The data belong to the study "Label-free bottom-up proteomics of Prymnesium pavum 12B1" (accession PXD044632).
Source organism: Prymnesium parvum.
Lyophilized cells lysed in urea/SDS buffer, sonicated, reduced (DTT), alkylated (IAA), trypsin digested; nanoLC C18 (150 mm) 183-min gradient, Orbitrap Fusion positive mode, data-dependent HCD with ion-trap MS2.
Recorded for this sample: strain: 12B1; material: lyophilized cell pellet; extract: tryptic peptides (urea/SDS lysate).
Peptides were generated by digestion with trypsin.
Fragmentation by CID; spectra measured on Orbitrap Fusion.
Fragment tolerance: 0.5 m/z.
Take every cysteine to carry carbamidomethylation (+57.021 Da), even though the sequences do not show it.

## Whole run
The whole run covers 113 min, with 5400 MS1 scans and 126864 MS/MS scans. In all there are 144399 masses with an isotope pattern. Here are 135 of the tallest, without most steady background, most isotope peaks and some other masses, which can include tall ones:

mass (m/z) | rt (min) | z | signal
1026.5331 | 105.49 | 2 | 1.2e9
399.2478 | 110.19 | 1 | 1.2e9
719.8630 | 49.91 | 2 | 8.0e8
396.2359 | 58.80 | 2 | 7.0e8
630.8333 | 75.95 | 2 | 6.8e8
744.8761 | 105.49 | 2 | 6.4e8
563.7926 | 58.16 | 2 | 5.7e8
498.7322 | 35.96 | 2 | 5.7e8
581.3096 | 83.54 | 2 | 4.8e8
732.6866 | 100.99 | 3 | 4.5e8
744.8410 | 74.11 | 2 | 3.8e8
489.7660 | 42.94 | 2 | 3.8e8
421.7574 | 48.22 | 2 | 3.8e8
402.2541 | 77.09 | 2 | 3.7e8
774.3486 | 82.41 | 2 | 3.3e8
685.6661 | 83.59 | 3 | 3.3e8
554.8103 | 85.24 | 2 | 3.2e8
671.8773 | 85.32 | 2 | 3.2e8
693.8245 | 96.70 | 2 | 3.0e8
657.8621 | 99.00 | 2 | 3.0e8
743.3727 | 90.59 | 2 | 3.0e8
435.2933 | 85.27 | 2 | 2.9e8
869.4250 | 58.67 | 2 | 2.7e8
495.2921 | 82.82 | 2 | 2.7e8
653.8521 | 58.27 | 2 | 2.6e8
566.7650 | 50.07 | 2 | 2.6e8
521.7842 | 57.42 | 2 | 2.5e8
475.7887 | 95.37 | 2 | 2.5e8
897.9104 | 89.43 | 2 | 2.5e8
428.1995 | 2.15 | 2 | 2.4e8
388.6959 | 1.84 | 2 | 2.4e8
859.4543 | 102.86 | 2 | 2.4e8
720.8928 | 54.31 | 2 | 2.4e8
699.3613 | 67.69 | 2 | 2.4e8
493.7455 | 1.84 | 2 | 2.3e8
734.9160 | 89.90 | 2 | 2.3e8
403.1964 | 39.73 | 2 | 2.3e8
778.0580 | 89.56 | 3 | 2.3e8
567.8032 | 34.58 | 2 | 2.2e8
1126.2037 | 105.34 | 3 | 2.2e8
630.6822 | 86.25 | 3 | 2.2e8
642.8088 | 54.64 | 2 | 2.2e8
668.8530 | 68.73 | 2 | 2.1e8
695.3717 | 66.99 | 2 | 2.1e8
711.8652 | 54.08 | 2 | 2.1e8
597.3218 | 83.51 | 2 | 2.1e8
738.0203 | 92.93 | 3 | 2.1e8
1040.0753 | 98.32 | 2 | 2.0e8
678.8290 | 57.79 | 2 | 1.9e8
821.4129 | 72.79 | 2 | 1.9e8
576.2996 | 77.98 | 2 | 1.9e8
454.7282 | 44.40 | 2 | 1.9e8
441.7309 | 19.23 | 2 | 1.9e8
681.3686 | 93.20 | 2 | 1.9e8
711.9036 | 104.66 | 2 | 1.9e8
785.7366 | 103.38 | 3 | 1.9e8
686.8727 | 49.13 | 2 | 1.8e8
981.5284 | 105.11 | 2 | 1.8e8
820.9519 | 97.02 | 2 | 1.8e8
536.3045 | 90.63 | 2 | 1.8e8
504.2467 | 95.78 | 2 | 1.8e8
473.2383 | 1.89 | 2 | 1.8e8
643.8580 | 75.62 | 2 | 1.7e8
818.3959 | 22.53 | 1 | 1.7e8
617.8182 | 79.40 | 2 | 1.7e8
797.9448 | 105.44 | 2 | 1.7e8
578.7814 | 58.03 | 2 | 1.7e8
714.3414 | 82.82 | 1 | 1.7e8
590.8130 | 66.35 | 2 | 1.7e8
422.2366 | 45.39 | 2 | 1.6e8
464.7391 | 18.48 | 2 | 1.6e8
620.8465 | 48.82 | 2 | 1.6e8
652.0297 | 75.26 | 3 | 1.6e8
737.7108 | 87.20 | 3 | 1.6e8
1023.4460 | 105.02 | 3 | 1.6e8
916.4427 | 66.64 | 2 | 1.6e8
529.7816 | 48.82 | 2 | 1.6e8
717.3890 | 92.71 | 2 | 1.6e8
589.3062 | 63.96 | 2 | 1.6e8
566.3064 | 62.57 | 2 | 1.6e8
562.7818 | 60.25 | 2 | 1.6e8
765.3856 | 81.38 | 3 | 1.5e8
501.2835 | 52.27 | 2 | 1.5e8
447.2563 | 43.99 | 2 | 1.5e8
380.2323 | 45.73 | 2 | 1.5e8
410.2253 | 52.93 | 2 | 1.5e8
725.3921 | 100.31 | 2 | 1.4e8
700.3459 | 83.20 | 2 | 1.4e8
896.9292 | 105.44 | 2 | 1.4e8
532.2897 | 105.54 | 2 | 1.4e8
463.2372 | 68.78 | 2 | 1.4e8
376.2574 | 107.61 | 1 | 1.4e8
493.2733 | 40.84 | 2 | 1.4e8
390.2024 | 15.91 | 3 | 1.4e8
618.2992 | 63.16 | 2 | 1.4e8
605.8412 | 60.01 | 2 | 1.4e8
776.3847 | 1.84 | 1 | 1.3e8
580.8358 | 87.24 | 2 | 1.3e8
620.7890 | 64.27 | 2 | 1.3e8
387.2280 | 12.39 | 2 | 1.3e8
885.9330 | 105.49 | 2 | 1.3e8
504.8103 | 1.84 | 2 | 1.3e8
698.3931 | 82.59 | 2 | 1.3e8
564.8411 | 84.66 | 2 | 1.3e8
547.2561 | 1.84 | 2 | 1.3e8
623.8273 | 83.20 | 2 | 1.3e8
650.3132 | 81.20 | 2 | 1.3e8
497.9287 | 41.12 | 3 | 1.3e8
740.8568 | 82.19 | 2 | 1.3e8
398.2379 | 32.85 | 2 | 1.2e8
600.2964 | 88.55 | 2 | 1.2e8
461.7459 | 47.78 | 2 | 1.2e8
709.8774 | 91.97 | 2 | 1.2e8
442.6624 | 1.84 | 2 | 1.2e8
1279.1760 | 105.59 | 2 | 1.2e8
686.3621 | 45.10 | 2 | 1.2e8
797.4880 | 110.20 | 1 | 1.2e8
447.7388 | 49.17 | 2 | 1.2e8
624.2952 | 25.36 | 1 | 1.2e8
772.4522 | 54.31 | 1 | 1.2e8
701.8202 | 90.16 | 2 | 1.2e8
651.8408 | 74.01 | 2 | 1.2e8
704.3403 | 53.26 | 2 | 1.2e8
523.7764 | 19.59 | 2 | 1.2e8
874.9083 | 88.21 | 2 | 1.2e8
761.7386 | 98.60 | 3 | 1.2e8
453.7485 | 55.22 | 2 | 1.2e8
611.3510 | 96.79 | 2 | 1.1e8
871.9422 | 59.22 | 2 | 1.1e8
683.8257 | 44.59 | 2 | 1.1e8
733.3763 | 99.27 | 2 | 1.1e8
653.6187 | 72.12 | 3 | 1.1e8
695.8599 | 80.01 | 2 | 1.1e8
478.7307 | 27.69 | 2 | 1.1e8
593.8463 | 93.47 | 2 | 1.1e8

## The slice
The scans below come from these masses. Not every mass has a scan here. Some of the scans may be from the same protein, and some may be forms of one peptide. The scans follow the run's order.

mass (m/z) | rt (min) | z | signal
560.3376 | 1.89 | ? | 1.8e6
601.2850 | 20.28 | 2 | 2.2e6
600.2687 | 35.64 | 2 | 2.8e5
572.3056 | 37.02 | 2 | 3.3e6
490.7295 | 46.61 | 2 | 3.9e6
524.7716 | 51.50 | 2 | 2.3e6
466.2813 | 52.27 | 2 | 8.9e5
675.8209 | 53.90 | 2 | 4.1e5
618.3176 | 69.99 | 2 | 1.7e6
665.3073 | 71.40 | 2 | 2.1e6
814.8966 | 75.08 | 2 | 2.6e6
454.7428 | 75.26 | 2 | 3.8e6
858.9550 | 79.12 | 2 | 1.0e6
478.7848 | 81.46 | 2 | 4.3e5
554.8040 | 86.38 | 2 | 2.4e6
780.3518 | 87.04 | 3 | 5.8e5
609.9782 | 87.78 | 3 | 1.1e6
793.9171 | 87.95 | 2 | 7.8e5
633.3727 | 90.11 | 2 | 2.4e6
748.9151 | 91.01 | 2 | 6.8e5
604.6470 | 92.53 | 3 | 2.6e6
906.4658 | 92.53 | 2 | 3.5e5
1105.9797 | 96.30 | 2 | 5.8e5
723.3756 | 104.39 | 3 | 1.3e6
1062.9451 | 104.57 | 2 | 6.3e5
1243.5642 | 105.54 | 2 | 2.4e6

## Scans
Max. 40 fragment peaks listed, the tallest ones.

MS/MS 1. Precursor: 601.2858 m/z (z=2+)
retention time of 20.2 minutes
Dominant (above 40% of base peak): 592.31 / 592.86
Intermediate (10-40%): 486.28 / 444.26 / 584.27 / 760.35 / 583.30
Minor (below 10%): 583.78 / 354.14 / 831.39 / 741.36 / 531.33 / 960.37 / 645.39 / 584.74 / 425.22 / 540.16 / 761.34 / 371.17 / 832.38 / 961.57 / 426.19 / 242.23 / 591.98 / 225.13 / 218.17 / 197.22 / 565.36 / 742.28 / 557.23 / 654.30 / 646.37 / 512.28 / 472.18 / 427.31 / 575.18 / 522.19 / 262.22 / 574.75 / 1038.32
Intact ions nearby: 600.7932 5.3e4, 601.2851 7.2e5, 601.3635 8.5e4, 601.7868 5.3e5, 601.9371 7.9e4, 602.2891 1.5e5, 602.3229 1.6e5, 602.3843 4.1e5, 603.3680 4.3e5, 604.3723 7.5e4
Possible sequences:
  QLEADNSPEAK - almost certain, 99%
From: Hsp90 chaperone protein kinase-targeting subunit (AB1Y20_004291, A0AB34IVY5)
Ion assignments:
  218.17 y2+
  225.13 b2-NH3+
  242.23 b2+
  354.14 b3-NH3+
  371.17 b3+
  425.22 b4-NH3+
  444.26 y4+
  531.33 y5+
  540.16 b5-NH3+
  557.23 b5+
  592.31 parent-H2O++
  645.39 y6+
  646.37 y6+ isotope
  654.30 b6-NH3+
  741.36 b7-NH3+
  760.35 y7+
  761.34 y7+ isotope
  831.39 y8+
  832.38 y8+ isotope
  960.37 y9+
  961.57 y9+ isotope

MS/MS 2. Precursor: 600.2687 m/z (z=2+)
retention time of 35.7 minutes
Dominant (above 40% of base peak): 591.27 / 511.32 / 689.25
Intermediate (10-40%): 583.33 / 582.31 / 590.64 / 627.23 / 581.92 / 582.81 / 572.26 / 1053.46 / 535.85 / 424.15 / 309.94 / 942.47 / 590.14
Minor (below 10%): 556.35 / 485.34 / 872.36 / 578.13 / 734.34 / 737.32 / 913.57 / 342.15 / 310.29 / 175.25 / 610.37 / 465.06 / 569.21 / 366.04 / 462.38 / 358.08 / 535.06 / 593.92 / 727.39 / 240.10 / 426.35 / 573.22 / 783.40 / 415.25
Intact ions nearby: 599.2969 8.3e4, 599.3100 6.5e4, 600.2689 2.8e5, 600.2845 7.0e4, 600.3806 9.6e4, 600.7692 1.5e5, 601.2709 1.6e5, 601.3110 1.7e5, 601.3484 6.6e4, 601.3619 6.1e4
Possible sequences:
  (ac)-SQGM(ox)QVSNYK - almost certain, 99%
From: Arf-GAP domain-containing protein (AB1Y20_006261, A0AB34J5G3)
Ion assignments:
  240.10 b2-H2O+
  309.94 y2+
  424.15 y3+
  462.38 b4+
  511.32 y4+
  535.85 y9++
  572.26 b5-H2O+
  590.14 b5+
  591.27 parent-H2O++
  610.37 y5+
  689.25 b6+
  872.36 b8-H2O+
  942.47 y8+
  1053.46 b9+

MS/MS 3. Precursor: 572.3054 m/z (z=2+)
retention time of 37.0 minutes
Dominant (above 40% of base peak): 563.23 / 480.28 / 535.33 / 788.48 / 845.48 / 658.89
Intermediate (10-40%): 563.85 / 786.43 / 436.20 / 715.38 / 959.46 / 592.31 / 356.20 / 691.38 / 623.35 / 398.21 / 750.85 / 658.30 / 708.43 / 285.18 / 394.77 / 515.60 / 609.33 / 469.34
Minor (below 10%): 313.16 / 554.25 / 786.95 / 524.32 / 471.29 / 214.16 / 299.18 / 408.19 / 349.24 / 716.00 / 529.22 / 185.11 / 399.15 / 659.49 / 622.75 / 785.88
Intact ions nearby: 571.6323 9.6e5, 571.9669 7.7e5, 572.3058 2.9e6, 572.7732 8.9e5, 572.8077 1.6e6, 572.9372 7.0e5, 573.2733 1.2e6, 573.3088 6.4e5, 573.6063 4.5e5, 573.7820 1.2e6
Possible sequences:
  ALNGPGVVSSSR - almost certain, 99%
From: Zeta-carotene desaturase, chloroplastic/chromoplastic (AB1Y20_017035, A0AB34IC97)
Ion assignments:
  185.11 b2+
  299.18 b3+
  349.24 y3+
  356.20 b4+
  394.77 y8++
  436.20 y4+
  471.29 y10-H2O++
  480.28 y10++
  535.33 y5+
  563.23 parent-H2O++
  592.31 b7-NH3+
  609.33 b7+
  691.38 y7+
  708.43 b8+
  788.48 y8+
  845.48 y9+
  959.46 y10+

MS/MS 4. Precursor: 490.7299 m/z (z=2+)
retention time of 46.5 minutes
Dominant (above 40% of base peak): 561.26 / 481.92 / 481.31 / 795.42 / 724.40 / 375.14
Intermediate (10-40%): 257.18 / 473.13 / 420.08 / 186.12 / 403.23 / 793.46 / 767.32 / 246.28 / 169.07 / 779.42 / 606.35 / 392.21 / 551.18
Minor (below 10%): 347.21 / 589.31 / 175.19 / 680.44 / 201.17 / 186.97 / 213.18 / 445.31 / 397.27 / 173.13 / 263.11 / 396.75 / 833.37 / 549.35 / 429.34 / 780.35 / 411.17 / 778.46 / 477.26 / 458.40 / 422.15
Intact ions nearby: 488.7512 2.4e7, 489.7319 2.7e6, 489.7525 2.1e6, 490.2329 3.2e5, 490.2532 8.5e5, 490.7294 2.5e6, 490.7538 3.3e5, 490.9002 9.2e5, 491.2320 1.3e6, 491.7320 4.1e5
Possible sequences:
  ANAYWEAR - almost certain, 99%
From: Arf-GAP domain-containing protein (AB1Y20_006261, A0AB34J5G3)
Ion assignments:
  169.07 b2-NH3+
  175.19 y1+
  186.12 b2+
  246.28 y2+
  257.18 b3+
  375.14 y3+
  392.21 a4+
  403.23 b4-NH3+
  420.08 b4+
  481.92 parent-H2O++
  561.26 y4+
  589.31 b5-NH3+
  606.35 b5+
  724.40 y5+
  795.42 y6+

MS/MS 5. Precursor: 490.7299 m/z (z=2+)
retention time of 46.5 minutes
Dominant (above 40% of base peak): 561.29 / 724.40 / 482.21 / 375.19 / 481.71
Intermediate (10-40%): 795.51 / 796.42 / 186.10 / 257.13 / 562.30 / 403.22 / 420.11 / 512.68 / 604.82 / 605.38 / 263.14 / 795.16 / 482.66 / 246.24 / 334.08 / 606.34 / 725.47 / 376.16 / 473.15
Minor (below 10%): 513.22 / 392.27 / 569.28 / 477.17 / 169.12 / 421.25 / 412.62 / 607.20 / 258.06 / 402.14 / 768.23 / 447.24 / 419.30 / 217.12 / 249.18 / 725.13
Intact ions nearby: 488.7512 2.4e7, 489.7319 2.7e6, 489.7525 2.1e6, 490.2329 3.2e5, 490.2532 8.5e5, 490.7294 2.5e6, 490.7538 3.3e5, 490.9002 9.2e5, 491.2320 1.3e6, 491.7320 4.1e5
Same precursor as scan 4 and at about the same time. Shared peaks include scan 4's b2+, b3+, b4+, y2+, y3+, y4+, y5+ and y6+.
Possible sequences:
  ANAYWEAR - almost certain, 99%
From: Arf-GAP domain-containing protein (AB1Y20_006261, A0AB34J5G3)
Ion assignments:
  169.12 b2-NH3+
  186.10 b2+
  246.24 y2+
  257.13 b3+
  375.19 y3+
  376.16 y3+ isotope
  402.14 b4-H2O+
  403.22 b4-NH3+
  420.11 b4+
  421.25 b4+ isotope
  482.21 parent-H2O++
  561.29 y4+
  562.30 y4+ isotope
  724.40 y5+
  795.51 y6+

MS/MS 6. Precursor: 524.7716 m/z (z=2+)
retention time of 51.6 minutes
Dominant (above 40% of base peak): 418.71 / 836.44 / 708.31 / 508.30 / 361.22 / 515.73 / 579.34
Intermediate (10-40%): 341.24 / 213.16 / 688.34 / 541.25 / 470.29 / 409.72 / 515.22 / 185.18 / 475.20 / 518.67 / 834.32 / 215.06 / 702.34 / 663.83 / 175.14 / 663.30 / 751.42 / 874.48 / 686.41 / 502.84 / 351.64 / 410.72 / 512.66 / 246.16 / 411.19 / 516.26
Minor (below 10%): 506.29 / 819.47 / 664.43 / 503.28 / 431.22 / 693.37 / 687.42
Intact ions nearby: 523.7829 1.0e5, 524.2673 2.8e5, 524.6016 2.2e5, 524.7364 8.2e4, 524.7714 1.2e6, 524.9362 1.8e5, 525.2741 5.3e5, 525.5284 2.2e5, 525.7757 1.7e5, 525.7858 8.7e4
Possible sequences:
  VLQEAFGER - almost certain, 99%
From: Hsp90 chaperone protein kinase-targeting subunit (AB1Y20_004291, A0AB34IVY5)
Ion assignments:
  175.14 y1+
  185.18 a2+
  213.16 b2+
  341.24 b3+
  361.22 y3+
  418.71 y7++
  470.29 b4+
  475.20 y8++
  508.30 y4+
  515.73 parent-H2O++
  541.25 b5+
  579.34 y5+
  688.34 b6+
  708.31 y6+
  836.44 y7+
  874.48 b8+

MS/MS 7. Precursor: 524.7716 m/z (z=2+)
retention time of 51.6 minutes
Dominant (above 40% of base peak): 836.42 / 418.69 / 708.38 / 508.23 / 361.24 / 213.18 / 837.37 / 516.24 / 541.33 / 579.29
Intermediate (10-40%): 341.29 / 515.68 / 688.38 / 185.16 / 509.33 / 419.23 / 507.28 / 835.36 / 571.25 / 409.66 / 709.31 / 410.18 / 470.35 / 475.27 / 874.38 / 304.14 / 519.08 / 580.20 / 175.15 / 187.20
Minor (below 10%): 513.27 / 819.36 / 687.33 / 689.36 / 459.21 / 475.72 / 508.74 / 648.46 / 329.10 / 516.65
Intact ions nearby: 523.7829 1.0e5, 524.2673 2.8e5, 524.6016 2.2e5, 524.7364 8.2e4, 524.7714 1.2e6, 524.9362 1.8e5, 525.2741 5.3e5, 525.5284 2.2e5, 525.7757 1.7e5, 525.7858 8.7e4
The same precursor as scan 6 and at about the same time. Shared peaks include that scan's y1+, y3+, y4+, y5+, y6+, y7+, y7++ and y8++.
Possible sequences:
  VLQEAFGER - almost certain, 99%
From: Hsp90 chaperone protein kinase-targeting subunit (AB1Y20_004291, A0AB34IVY5)
Ion assignments:
  175.15 y1+
  185.16 a2+
  213.18 b2+
  304.14 y2+
  341.29 b3+
  361.24 y3+
  418.69 y7++
  470.35 b4+
  475.27 y8++
  508.23 y4+
  515.68 parent-H2O++
  541.33 b5+
  579.29 y5+
  580.20 y5+ isotope
  688.38 b6+
  689.36 b6+ isotope
  708.38 y6+
  709.31 y6+ isotope
  819.36 y7-NH3+
  836.42 y7+
  837.37 y7+ isotope
  874.38 b8+

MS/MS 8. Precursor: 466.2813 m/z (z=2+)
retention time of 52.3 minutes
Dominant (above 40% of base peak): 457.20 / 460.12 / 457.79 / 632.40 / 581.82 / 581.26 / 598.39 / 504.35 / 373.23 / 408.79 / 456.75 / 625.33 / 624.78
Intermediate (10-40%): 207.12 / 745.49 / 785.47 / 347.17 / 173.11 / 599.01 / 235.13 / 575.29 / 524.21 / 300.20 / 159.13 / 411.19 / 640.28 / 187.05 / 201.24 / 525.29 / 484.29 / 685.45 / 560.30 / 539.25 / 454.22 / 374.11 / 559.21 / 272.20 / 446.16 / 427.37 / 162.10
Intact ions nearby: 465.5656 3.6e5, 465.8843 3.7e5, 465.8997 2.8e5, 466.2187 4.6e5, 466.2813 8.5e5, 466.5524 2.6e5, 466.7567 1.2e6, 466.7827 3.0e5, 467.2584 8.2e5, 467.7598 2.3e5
Possible sequences:
  DAIKPLFK - almost certain, 99%
From: Hsp90 chaperone protein kinase-targeting subunit (AB1Y20_004291, A0AB34IVY5)
Ion assignments:
  159.13 a2+
  187.05 b2+
  272.20 a3+
  300.20 b3+
  373.23 y6++
  408.79 y7++
  411.19 b4-NH3+
  457.20 parent-H2O++
  504.35 y4+
  632.40 y5+
  745.49 y6+
  785.47 b7+

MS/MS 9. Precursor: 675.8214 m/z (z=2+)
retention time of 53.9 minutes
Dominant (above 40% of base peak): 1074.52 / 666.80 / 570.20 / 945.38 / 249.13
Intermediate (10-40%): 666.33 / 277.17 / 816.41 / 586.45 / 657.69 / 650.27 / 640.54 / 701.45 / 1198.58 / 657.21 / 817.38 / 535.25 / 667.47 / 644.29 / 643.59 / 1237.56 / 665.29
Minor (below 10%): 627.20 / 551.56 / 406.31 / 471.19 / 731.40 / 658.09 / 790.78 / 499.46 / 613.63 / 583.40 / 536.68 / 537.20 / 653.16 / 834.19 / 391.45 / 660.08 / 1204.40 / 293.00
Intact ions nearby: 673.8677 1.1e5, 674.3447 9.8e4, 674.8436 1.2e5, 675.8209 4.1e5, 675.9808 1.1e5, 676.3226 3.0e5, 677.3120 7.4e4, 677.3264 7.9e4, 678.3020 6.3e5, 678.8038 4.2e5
Possible sequences:
  IYEEDDSPAALK - almost certain, 99%
From: Mercuric reductase (AB1Y20_007102, A0AB34J2A8)
Ion assignments:
  249.13 a2+
  277.17 b2+
  406.31 b3+
  499.46 y5+
  535.25 b4+
  586.45 y6+
  650.27 b5+
  666.80 parent-H2O++
  701.45 y7+
  816.41 y8+
  817.38 y8+ isotope
  834.19 b7-H2O+
  945.38 y9+
  1074.52 y10+
  1204.40 b11+
  1237.56 y11+

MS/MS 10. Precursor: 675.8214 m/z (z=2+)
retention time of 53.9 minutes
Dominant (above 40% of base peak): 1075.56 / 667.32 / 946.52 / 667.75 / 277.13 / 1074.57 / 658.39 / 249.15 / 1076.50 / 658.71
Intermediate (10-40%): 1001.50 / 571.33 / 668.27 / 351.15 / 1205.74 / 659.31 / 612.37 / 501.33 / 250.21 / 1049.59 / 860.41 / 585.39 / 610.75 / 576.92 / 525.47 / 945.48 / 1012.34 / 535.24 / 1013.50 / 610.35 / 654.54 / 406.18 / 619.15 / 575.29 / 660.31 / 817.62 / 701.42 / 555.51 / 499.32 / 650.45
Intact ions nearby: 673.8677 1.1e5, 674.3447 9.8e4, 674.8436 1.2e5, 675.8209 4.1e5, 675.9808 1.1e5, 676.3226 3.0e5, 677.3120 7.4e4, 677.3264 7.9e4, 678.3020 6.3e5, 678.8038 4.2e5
The same precursor as scan 9 and at about the same time. The peaks in common include that scan's b2+, b3+, b4+, b5+, y5+, y7+, y9+ and y10+.
Possible sequences:
  IYEEDDSPAALK - almost certain, 99%
From: Mercuric reductase (AB1Y20_007102, A0AB34J2A8)
Ion assignments:
  249.15 a2+
  277.13 b2+
  351.15 y7++
  406.18 b3+
  499.32 y5+
  535.24 b4+
  610.35 y11-H2O++
  619.15 y11++
  650.45 b5+
  667.75 parent-NH3++
  701.42 y7+
  945.48 y9+
  1074.57 y10+

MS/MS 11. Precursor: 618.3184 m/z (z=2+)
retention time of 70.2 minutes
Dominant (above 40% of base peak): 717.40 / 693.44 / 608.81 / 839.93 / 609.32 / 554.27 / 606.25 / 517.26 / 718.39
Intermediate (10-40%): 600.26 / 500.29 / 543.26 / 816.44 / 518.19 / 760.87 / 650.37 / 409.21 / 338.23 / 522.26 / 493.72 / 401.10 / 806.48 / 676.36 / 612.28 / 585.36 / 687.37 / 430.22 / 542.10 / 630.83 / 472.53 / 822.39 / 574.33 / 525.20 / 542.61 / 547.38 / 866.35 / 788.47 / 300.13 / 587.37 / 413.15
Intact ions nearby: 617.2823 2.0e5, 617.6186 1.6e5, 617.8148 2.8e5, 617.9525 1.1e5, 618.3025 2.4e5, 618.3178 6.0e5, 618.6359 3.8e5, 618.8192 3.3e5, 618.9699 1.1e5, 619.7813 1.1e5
Possible sequences:
  LSNDLGNLAYR - almost certain, 99%
From: methionine--tRNA ligase (AB1Y20_017684, A0AB34JMC9)
Ion assignments:
  338.23 y2+
  409.21 y3+
  413.15 b4-NH3+
  430.22 b4+
  522.26 y4+
  525.20 b5-H2O+
  543.26 b5+
  600.26 b6+
  609.32 parent-H2O++
  676.36 y6-NH3+
  693.44 y6+
  788.47 y7-H2O+
  806.48 y7+

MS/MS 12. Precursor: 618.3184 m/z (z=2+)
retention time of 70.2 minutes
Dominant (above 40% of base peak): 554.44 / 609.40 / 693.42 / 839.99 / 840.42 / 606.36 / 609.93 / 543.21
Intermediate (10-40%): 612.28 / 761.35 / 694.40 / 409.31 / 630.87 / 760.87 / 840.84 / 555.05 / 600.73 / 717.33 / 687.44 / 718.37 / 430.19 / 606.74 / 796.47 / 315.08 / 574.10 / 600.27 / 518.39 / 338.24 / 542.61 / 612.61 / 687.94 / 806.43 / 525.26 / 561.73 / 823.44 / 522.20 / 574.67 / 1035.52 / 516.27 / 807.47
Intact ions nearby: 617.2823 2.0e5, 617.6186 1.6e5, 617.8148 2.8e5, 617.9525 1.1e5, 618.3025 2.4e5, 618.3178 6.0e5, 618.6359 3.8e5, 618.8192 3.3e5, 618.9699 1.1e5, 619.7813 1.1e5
Same precursor as scan 11 and at about the same time. Recurring here: scan 11's b4+, b5+, b6+, y2+, y3+, y4+, y6+ and y7+.
Possible sequences:
  LSNDLGNLAYR - almost certain, 99%
From: methionine--tRNA ligase (AB1Y20_017684, A0AB34JMC9)
Ion assignments:
  315.08 b3+
  338.24 y2+
  409.31 y3+
  430.19 b4+
  518.39 y9++
  522.20 y4+
  525.26 b5-H2O+
  543.21 b5+
  561.73 y10++
  600.27 b6+
  609.40 parent-H2O++
  693.42 y6+
  694.40 y6+ isotope
  806.43 y7+
  1035.52 y9+

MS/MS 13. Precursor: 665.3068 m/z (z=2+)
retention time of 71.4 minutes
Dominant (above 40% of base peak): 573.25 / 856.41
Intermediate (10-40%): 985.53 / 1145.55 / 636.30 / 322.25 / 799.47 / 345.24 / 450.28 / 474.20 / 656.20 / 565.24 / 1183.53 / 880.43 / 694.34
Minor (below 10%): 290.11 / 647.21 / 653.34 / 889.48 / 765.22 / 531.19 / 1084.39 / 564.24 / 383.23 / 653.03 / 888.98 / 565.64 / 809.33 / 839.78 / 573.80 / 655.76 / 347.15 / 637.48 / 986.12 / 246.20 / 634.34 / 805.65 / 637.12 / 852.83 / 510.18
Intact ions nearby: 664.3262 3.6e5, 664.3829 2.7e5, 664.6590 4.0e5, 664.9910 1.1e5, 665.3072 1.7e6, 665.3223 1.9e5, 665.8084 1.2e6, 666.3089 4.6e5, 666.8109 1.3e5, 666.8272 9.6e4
Possible sequences:
  AICEGYADGFVK - almost certain, 99%
From: Mercuric reductase (AB1Y20_007102, A0AB34J2A8)
Ion assignments:
  246.20 y2+
  345.24 b3+
  450.28 y4+
  474.20 b4+
  531.19 b5+
  564.24 y10-H2O++
  565.24 y5+
  573.25 y10++
  636.30 y6+
  637.12 y6+ isotope
  656.20 parent-H2O++
  694.34 b6+
  765.22 b7+
  799.47 y7+
  856.41 y8+
  880.43 b8+
  985.53 y9+
  1084.39 b10+
  1145.55 y10+
  1183.53 b11+

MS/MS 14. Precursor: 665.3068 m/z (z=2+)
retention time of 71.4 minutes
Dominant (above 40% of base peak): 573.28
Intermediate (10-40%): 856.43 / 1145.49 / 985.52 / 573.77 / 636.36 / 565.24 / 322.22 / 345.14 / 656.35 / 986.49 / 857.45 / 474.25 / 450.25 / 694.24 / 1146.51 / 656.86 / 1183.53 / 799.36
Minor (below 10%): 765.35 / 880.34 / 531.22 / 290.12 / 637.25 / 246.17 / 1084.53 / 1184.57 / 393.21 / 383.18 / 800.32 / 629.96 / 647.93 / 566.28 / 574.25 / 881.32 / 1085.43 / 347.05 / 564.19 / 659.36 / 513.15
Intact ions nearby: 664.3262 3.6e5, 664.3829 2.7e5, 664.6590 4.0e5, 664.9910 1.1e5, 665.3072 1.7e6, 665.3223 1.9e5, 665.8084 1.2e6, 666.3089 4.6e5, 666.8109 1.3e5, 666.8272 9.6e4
The same precursor as scan 13 and at about the same time. The peaks in common include scan 13's y4+, y5+, y6+, y7+, y8+, y9+, y10+ and y10++.
Possible sequences:
  AICEGYADGFVK - almost certain, 99%
From: Mercuric reductase (AB1Y20_007102, A0AB34J2A8)
Ion assignments:
  246.17 y2+
  345.14 b3+
  393.21 y3+
  450.25 y4+
  474.25 b4+
  513.15 b5-H2O+
  531.22 b5+
  565.24 y5+
  566.28 y5+ isotope
  573.28 y10++
  629.96 y11++
  636.36 y6+
  637.25 y6+ isotope
  656.35 parent-H2O++
  694.24 b6+
  765.35 b7+
  799.36 y7+
  800.32 y7+ isotope
  856.43 y8+
  857.45 y8+ isotope
  880.34 b8+
  881.32 b8+ isotope
  985.52 y9+
  986.49 y9+ isotope
  1084.53 b10+
  1085.43 b10+ isotope
  1145.49 y10+
  1146.51 y10+ isotope
  1183.53 b11+
  1184.57 b11+ isotope

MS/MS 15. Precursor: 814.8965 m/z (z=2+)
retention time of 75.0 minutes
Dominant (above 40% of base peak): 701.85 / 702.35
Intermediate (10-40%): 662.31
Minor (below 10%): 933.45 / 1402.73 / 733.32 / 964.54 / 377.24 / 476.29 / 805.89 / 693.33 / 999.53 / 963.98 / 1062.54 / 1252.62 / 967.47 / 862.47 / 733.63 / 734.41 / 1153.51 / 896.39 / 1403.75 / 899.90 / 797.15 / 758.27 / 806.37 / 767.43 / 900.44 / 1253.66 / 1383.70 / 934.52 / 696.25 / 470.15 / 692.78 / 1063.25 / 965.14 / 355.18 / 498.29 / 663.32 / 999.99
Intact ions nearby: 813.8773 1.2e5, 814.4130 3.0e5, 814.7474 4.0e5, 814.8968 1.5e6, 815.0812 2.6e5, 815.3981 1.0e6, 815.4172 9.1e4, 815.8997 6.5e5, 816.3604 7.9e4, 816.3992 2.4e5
Possible sequences:
  LLPNEEAEAGEVMAR - almost certain, 99%
From: Mercuric reductase (AB1Y20_007102, A0AB34J2A8)
Ion assignments:
  377.24 y3+
  476.29 y4+
  662.31 y6+
  663.32 y6+ isotope
  696.25 b6+
  701.85 y13++
  733.32 y7+
  767.43 b7+
  805.89 parent-H2O++
  862.47 y8+
  896.39 b8+
  933.45 y9+
  934.52 y9+ isotope
  967.47 b9+
  1062.54 y10+
  1153.51 b11+
  1252.62 b12+
  1253.66 b12+ isotope
  1383.70 b13+
  1402.73 y13+
  1403.75 y13+ isotope

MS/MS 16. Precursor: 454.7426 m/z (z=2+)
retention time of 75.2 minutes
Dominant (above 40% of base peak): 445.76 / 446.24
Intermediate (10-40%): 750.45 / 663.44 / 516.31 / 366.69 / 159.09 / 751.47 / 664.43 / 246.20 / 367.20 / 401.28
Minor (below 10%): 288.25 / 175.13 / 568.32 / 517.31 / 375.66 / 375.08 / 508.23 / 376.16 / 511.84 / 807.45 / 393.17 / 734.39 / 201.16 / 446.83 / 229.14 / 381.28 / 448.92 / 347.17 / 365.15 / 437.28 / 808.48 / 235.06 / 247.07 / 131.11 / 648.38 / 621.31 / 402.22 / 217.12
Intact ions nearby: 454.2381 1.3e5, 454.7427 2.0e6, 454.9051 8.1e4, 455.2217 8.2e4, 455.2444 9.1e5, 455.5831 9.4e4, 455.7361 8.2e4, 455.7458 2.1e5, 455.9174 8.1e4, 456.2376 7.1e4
Possible sequences:
  TGSFDLLR - almost certain, 99%
From: Zeta-carotene desaturase, chloroplastic/chromoplastic (AB1Y20_017035, A0AB34IC97)
Ion assignments:
  131.11 a2+
  159.09 b2+
  175.13 y1+
  229.14 b3-NH3+
  246.20 b3+
  288.25 y2+
  365.15 a4+
  366.69 y6-H2O++
  375.08 b4-H2O+
  375.66 y6++
  393.17 b4+
  401.28 y3+
  402.22 y3+ isotope
  445.76 parent-H2O++
  508.23 b5+
  516.31 y4+
  517.31 y4+ isotope
  621.31 b6+
  663.44 y5+
  664.43 y5+ isotope
  734.39 b7+
  750.45 y6+
  751.47 y6+ isotope
  807.45 y7+
  808.48 y7+ isotope

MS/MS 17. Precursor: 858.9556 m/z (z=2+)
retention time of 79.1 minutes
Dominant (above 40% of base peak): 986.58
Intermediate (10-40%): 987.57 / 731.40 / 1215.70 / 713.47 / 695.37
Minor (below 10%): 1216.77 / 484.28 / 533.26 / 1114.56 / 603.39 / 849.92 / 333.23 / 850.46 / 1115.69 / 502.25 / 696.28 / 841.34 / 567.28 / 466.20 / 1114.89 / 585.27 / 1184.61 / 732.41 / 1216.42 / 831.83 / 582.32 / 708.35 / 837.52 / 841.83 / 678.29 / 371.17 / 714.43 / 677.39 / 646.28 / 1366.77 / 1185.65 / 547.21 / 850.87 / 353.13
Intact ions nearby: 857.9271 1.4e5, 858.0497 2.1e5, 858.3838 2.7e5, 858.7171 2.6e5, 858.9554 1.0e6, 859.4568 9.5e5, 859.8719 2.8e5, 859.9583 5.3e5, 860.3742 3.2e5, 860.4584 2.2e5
Possible sequences:
  STLSITQPDGAITVSAR - highly likely, 90%
From: Mercuric reductase (AB1Y20_007102, A0AB34J2A8)
Ion assignments:
  333.23 y3+
  371.17 b4-H2O+
  484.28 b5-H2O+
  502.25 b5+
  533.26 y5+
  585.27 b6-H2O+
  603.39 b6+
  646.28 y6+
  708.35 y14++
  713.47 b7-H2O+
  731.40 b7+
  732.41 b7+ isotope
  986.58 y10+
  987.57 y10+ isotope
  1114.56 y11+
  1184.61 b12+
  1185.65 b12+ isotope
  1215.70 y12+
  1366.77 b14-H2O+

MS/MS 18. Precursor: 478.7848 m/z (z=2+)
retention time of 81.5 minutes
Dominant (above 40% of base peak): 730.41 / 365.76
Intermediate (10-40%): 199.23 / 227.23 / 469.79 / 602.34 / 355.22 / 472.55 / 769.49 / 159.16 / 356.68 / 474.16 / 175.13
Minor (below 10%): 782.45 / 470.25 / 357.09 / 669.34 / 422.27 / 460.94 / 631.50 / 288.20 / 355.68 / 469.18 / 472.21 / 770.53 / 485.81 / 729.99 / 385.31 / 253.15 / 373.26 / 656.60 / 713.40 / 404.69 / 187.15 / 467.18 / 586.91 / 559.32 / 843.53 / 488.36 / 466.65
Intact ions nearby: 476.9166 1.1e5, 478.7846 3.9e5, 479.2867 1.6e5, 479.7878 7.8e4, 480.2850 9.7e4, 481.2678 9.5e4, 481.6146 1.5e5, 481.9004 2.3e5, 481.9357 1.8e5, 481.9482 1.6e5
Possible sequences:
  LLQQWLR - almost certain, 99%
From: DUF3089 domain-containing protein (AB1Y20_007698, A0AB34IVZ2)
Ion assignments:
  159.16 imm W
  175.13 y1+
  199.23 a2+
  227.23 b2+
  288.20 y2+
  355.22 b3+
  365.76 y5++
  422.27 y6++
  469.79 parent-H2O++
  474.16 y3+
  602.34 y4+
  669.34 b5+
  713.40 y5-NH3+
  730.41 y5+
  782.45 b6+
  843.53 y6+

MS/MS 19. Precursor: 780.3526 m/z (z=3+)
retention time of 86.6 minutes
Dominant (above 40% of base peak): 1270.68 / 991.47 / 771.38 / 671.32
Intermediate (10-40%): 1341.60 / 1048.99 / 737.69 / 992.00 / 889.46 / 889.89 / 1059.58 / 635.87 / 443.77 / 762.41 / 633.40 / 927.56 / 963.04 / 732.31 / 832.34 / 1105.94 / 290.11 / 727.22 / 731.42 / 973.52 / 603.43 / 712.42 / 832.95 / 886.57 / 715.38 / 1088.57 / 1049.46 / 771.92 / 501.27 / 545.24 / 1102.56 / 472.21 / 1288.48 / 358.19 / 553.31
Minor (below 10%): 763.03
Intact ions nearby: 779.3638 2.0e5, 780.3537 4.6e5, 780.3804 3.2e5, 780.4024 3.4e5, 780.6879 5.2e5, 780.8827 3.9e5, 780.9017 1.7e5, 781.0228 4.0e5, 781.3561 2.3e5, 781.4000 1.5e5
Possible sequences:
  GANDGFNDFEASFAPSPPQDKK - highly likely, 90%
From: Arf-GAP domain-containing protein (AB1Y20_006261, A0AB34J5G3)
Ion assignments:
  358.19 b4+
  501.27 y4-NH3+
  545.24 b6-NH3+
  712.42 y6+
  737.69 y20+++
  832.34 y15++
  889.46 y16++
  963.04 y17++
  991.47 y18++
  1048.99 y19++
  1105.94 y20++

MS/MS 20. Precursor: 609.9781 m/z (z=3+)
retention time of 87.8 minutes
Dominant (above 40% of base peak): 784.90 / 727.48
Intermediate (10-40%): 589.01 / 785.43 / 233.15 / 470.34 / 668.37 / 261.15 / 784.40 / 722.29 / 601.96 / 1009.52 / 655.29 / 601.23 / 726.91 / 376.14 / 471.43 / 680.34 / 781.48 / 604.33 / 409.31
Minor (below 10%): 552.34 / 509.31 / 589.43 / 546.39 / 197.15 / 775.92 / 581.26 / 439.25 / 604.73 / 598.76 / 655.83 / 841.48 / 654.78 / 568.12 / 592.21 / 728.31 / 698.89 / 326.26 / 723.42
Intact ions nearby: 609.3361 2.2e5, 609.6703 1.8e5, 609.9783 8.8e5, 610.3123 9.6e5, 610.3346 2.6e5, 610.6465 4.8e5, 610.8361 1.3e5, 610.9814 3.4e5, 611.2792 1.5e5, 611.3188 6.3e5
Possible sequences:
  M(ox)LDGSPQTFLHDPILK - almost certain, 99%
From: Zeta-carotene desaturase, chloroplastic/chromoplastic (AB1Y20_017035, A0AB34IC97)
Ion assignments:
  233.15 a2+
  261.15 b2+
  376.14 b3+
  470.34 y4+
  604.33 parent-H2O+++
  655.29 y11++
  698.89 y12++
  722.29 y6+
  723.42 y6+ isotope
  726.91 y13++
  784.40 y14++

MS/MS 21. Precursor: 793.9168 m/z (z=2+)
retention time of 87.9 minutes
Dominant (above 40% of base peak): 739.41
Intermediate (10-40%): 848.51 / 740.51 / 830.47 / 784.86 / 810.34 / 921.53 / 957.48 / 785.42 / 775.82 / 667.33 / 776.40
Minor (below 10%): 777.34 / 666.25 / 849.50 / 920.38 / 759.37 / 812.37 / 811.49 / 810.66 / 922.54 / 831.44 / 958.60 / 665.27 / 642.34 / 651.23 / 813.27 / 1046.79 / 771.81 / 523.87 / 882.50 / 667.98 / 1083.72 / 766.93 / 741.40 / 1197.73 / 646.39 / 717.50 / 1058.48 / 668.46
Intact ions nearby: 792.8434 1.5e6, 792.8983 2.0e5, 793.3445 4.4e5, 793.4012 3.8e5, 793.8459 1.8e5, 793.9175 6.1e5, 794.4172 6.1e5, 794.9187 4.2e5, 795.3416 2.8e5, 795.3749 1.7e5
Possible sequences:
  VAGISTTFAPPPLCR - highly likely, 90%
From: Amidohydrolase-related domain-containing protein (AB1Y20_002979, A0AB34JD75)
Ion assignments:
  642.34 y5+
  739.41 y6+
  740.51 y6+ isotope
  759.37 b8-H2O+
  784.86 parent-H2O++
  810.34 y7+
  830.47 b9-H2O+
  831.44 b9-H2O+ isotope
  848.51 b9+
  849.50 b9+ isotope
  957.48 y8+
  958.60 y8+ isotope
  1058.48 y9+

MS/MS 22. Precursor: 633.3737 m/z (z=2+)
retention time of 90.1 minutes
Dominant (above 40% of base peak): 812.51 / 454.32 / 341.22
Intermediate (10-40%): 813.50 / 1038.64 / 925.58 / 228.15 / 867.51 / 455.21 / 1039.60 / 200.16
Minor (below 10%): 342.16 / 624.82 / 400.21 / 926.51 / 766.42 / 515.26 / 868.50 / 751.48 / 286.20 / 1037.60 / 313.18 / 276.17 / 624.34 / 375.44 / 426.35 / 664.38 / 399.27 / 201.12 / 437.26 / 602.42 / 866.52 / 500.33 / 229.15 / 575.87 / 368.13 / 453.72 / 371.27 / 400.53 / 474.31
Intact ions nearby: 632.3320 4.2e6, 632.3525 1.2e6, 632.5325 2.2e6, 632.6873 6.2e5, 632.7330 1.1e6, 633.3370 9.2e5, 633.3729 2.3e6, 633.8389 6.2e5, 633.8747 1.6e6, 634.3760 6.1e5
Possible sequences:
  NILLPLSDPGVK - almost certain, 99%
From: Mercuric reductase (AB1Y20_007102, A0AB34J2A8)
Ion assignments:
  200.16 a2+
  228.15 b2+
  286.20 y3-NH3+
  313.18 a3+
  341.22 b3+
  400.21 y4+
  426.35 a4+
  437.26 b4-NH3+
  454.32 b4+
  455.21 b4+ isotope
  515.26 y5+
  602.42 y6+
  624.34 parent-H2O++
  664.38 b6+
  751.48 b7+
  812.51 y8+
  813.50 y8+ isotope
  866.52 b8+
  925.58 y9+
  926.51 y9+ isotope
  1038.64 y10+
  1039.60 y10+ isotope

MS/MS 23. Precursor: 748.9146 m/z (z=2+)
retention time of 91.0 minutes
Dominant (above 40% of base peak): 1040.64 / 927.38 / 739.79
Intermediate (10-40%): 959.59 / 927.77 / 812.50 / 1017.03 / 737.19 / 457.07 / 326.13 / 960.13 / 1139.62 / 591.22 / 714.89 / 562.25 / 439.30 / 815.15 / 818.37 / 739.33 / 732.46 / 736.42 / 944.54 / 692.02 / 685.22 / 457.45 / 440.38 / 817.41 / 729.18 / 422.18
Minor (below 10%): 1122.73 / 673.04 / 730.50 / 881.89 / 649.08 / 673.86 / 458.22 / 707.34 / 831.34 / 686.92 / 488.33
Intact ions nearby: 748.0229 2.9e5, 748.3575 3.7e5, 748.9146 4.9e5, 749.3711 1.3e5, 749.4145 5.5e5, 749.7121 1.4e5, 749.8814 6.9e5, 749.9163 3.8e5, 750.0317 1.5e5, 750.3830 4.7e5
Possible sequences:
  SVGNVIDPVQLVEK - almost certain, 99%
From: methionine--tRNA ligase (AB1Y20_017684, A0AB34JMC9)
Ion assignments:
  439.30 b5-H2O+
  457.07 b5+
  488.33 y4+
  685.22 b7+
  739.79 parent-H2O++
  812.50 y7+
  927.38 y8+
  1040.64 y9+
  1122.73 b11+
  1139.62 y10+

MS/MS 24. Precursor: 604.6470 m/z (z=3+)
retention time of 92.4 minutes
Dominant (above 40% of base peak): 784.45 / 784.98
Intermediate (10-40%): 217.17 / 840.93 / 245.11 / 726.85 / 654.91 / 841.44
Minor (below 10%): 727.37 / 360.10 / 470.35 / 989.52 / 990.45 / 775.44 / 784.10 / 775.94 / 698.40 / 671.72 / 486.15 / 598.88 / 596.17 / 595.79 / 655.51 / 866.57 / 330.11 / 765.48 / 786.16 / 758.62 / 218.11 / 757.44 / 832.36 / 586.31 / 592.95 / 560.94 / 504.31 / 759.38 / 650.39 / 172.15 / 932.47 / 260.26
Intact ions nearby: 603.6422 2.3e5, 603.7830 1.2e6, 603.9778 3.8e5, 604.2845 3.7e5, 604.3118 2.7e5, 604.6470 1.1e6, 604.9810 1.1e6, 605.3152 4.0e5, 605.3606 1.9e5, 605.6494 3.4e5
Compared with scan 20, this peptide measures about 15.99 Da lighter. Shared peaks include scan 20's y4+, y11++, y12++, y13++ and y14++. Moved by the same mass: that scan's b2+ to 245.11, b3+ to 360.10.
Possible sequences:
  MLDGSPQTFLHDPILK - highly likely, 90%
From: Zeta-carotene desaturase, chloroplastic/chromoplastic (AB1Y20_017035, A0AB34IC97)
Ion assignments:
  217.17 a2+
  245.11 b2+
  360.10 b3+
  470.35 y4+
  486.15 b5-H2O+
  598.88 parent-H2O+++
  654.91 y11++
  671.72 b12++
  698.40 y12++
  726.85 y13++
  775.44 y14-H2O++
  784.45 y14++
  840.93 y15++

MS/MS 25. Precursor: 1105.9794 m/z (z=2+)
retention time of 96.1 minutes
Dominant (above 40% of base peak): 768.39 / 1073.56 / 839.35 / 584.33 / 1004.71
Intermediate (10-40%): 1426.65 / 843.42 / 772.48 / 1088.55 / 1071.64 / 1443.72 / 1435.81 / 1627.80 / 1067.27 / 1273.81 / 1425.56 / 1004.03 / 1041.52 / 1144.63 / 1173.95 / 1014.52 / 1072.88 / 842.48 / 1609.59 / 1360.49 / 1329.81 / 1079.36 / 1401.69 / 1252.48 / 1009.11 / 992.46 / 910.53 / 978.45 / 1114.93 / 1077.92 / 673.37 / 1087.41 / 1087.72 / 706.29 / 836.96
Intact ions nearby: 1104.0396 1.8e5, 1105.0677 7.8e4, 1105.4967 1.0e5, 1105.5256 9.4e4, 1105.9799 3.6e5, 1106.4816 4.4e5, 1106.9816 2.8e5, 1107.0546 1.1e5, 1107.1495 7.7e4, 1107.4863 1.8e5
Possible sequences:
  GANDGFNDFEASFAPSPPQDK - highly likely, 90%
From: Arf-GAP domain-containing protein (AB1Y20_006261, A0AB34J5G3)
Ion assignments:
  584.33 y5+
  768.39 y7+
  839.35 y8+
  910.53 a9+
  1067.27 b10+
  1073.56 y10+
  1144.63 y11+
  1273.81 y12+
  1425.56 b14-H2O+
  1426.65 b14-NH3+
  1443.72 b14+
  1609.59 b16-H2O+
  1627.80 b16+

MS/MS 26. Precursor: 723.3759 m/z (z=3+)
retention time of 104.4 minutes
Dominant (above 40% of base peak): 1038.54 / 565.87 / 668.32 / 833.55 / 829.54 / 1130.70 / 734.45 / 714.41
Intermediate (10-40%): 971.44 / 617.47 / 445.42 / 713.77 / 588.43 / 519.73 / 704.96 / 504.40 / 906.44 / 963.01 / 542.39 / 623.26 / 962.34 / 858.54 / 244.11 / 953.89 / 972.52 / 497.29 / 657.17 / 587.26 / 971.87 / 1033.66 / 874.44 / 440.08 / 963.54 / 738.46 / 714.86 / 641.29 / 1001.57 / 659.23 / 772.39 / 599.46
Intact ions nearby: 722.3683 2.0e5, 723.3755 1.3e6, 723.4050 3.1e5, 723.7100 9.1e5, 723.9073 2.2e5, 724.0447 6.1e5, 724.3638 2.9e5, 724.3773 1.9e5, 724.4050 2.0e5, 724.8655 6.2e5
Possible sequences:
  KGEQVGPGGLDPAEVFETLPK - almost certain, 99%
From: Hsp90 chaperone protein kinase-targeting subunit (AB1Y20_004291, A0AB34IVY5)
Ion assignments:
  244.11 y2+
  519.73 b11++
  542.39 b5+
  565.87 y10++
  587.26 y5+
  599.46 b6+
  623.26 y11++
  668.32 b14++
  734.45 y6+
  833.55 y7+
  906.44 b18++
  963.01 b19++
  1033.66 y9+
  1038.54 b11+
  1130.70 y10+

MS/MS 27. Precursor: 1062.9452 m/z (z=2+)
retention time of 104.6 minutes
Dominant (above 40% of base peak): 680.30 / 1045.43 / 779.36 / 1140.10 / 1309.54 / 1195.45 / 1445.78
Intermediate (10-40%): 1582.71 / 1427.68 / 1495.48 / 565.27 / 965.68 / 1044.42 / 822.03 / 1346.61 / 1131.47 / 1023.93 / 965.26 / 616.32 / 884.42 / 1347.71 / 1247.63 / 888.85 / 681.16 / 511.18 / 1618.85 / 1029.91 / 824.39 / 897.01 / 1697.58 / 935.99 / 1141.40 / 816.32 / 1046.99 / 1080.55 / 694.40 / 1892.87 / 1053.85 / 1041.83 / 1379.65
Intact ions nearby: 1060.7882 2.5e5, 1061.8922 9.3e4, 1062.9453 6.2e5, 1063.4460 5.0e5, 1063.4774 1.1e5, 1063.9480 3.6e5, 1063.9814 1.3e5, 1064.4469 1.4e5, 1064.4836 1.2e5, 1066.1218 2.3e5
Possible sequences:
  SLNLDSWNDDWVDNM(ox)ER - almost certain, 99%
From: Arf-GAP domain-containing protein (AB1Y20_006261, A0AB34J5G3)
Ion assignments:
  565.27 y4+
  680.30 y5+
  681.16 y5+ isotope
  779.36 y6+
  816.32 b7+
  897.01 y14-H2O++
  965.26 y7+
  1045.43 b9+
  1053.85 parent-H2O++
  1080.55 y8+
  1195.45 y9+
  1309.54 y10+
  1346.61 b11+
  1347.71 b11+ isotope
  1427.68 b12-H2O+
  1445.78 b12+
  1495.48 y11+
  1582.71 y12+
  1697.58 y13+

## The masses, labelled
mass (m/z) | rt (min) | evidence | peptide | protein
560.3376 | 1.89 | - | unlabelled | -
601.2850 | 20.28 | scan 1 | QLEADNSPEAK | Hsp90 chaperone protein kinase-targeting subunit (A0AB34IVY5)
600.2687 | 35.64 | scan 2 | (ac)-SQGM(ox)QVSNYK | Arf-GAP domain-containing protein (A0AB34J5G3)
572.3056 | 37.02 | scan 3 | ALNGPGVVSSSR | Zeta-carotene desaturase, chloroplastic/chromoplastic (A0AB34IC97)
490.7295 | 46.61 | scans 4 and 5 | ANAYWEAR | Arf-GAP domain-containing protein (A0AB34J5G3)
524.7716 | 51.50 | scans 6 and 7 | VLQEAFGER | Hsp90 chaperone protein kinase-targeting subunit (A0AB34IVY5)
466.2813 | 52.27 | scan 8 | DAIKPLFK | Hsp90 chaperone protein kinase-targeting subunit (A0AB34IVY5)
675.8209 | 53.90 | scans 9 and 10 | IYEEDDSPAALK | Mercuric reductase (A0AB34J2A8)
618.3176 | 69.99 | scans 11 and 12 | LSNDLGNLAYR | methionine--tRNA ligase (A0AB34JMC9)
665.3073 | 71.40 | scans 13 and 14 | AICEGYADGFVK | Mercuric reductase (A0AB34J2A8)
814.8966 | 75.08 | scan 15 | LLPNEEAEAGEVMAR | Mercuric reductase (A0AB34J2A8)
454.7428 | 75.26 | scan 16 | TGSFDLLR | Zeta-carotene desaturase, chloroplastic/chromoplastic (A0AB34IC97)
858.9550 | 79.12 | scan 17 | STLSITQPDGAITVSAR | Mercuric reductase (A0AB34J2A8)
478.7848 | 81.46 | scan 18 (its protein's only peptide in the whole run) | LLQQWLR | DUF3089 domain-containing protein (A0AB34IVZ2) (rests on one peptide)
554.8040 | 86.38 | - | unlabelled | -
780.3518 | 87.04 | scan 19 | GANDGFNDFEASFAPSPPQDKK | Arf-GAP domain-containing protein (A0AB34J5G3)
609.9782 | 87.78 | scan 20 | M(ox)LDGSPQTFLHDPILK | Zeta-carotene desaturase, chloroplastic/chromoplastic (A0AB34IC97)
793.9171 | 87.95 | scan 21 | VAGISTTFAPPPLCR | Amidohydrolase-related domain-containing protein (A0AB34JD75)
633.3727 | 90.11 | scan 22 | NILLPLSDPGVK | Mercuric reductase (A0AB34J2A8)
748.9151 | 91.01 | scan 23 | SVGNVIDPVQLVEK | methionine--tRNA ligase (A0AB34JMC9)
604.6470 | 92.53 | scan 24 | MLDGSPQTFLHDPILK | Zeta-carotene desaturase, chloroplastic/chromoplastic (A0AB34IC97)
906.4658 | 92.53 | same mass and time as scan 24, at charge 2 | MLDGSPQTFLHDPILK | Zeta-carotene desaturase, chloroplastic/chromoplastic (A0AB34IC97)
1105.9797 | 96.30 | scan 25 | GANDGFNDFEASFAPSPPQDK | Arf-GAP domain-containing protein (A0AB34J5G3)
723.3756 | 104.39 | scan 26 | KGEQVGPGGLDPAEVFETLPK | Hsp90 chaperone protein kinase-targeting subunit (A0AB34IVY5)
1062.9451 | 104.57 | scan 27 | SLNLDSWNDDWVDNM(ox)ER | Arf-GAP domain-containing protein (A0AB34J5G3)
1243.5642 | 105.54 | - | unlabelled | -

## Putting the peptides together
- Scans 1, 6, 7, 8 and 26: 4 peptides of Hsp90 chaperone protein kinase-targeting subunit (AB1Y20_004291, A0AB34IVY5). These scans cover residues 51-61, 206-213 and 262-291 of its 344 residues.
- Scans 2, 4, 5, 19, 25 and 27: 5 peptides of Arf-GAP domain-containing protein (AB1Y20_006261, A0AB34J5G3). These scans cover residues 40-49, 115-131, 137-144 and 281-302 of its 500 residues.
- Scans 3, 16, 20 and 24: 3 peptides of Zeta-carotene desaturase, chloroplastic/chromoplastic (AB1Y20_017035, A0AB34IC97). These scans cover residues 59-70, 141-148 and 283-298 of its 569 residues.
- Scans 9, 10, 13, 14, 15, 17 and 22: 5 peptides of Mercuric reductase (AB1Y20_007102, A0AB34J2A8). These scans cover residues 108-119, 136-152, 222-236, 345-356 and 402-413 of its 494 residues.
- Scans 11, 12 and 23: 2 peptides of methionine--tRNA ligase (AB1Y20_017684, A0AB34JMC9). These scans cover residues 368-381 and 416-426 of its 656 residues.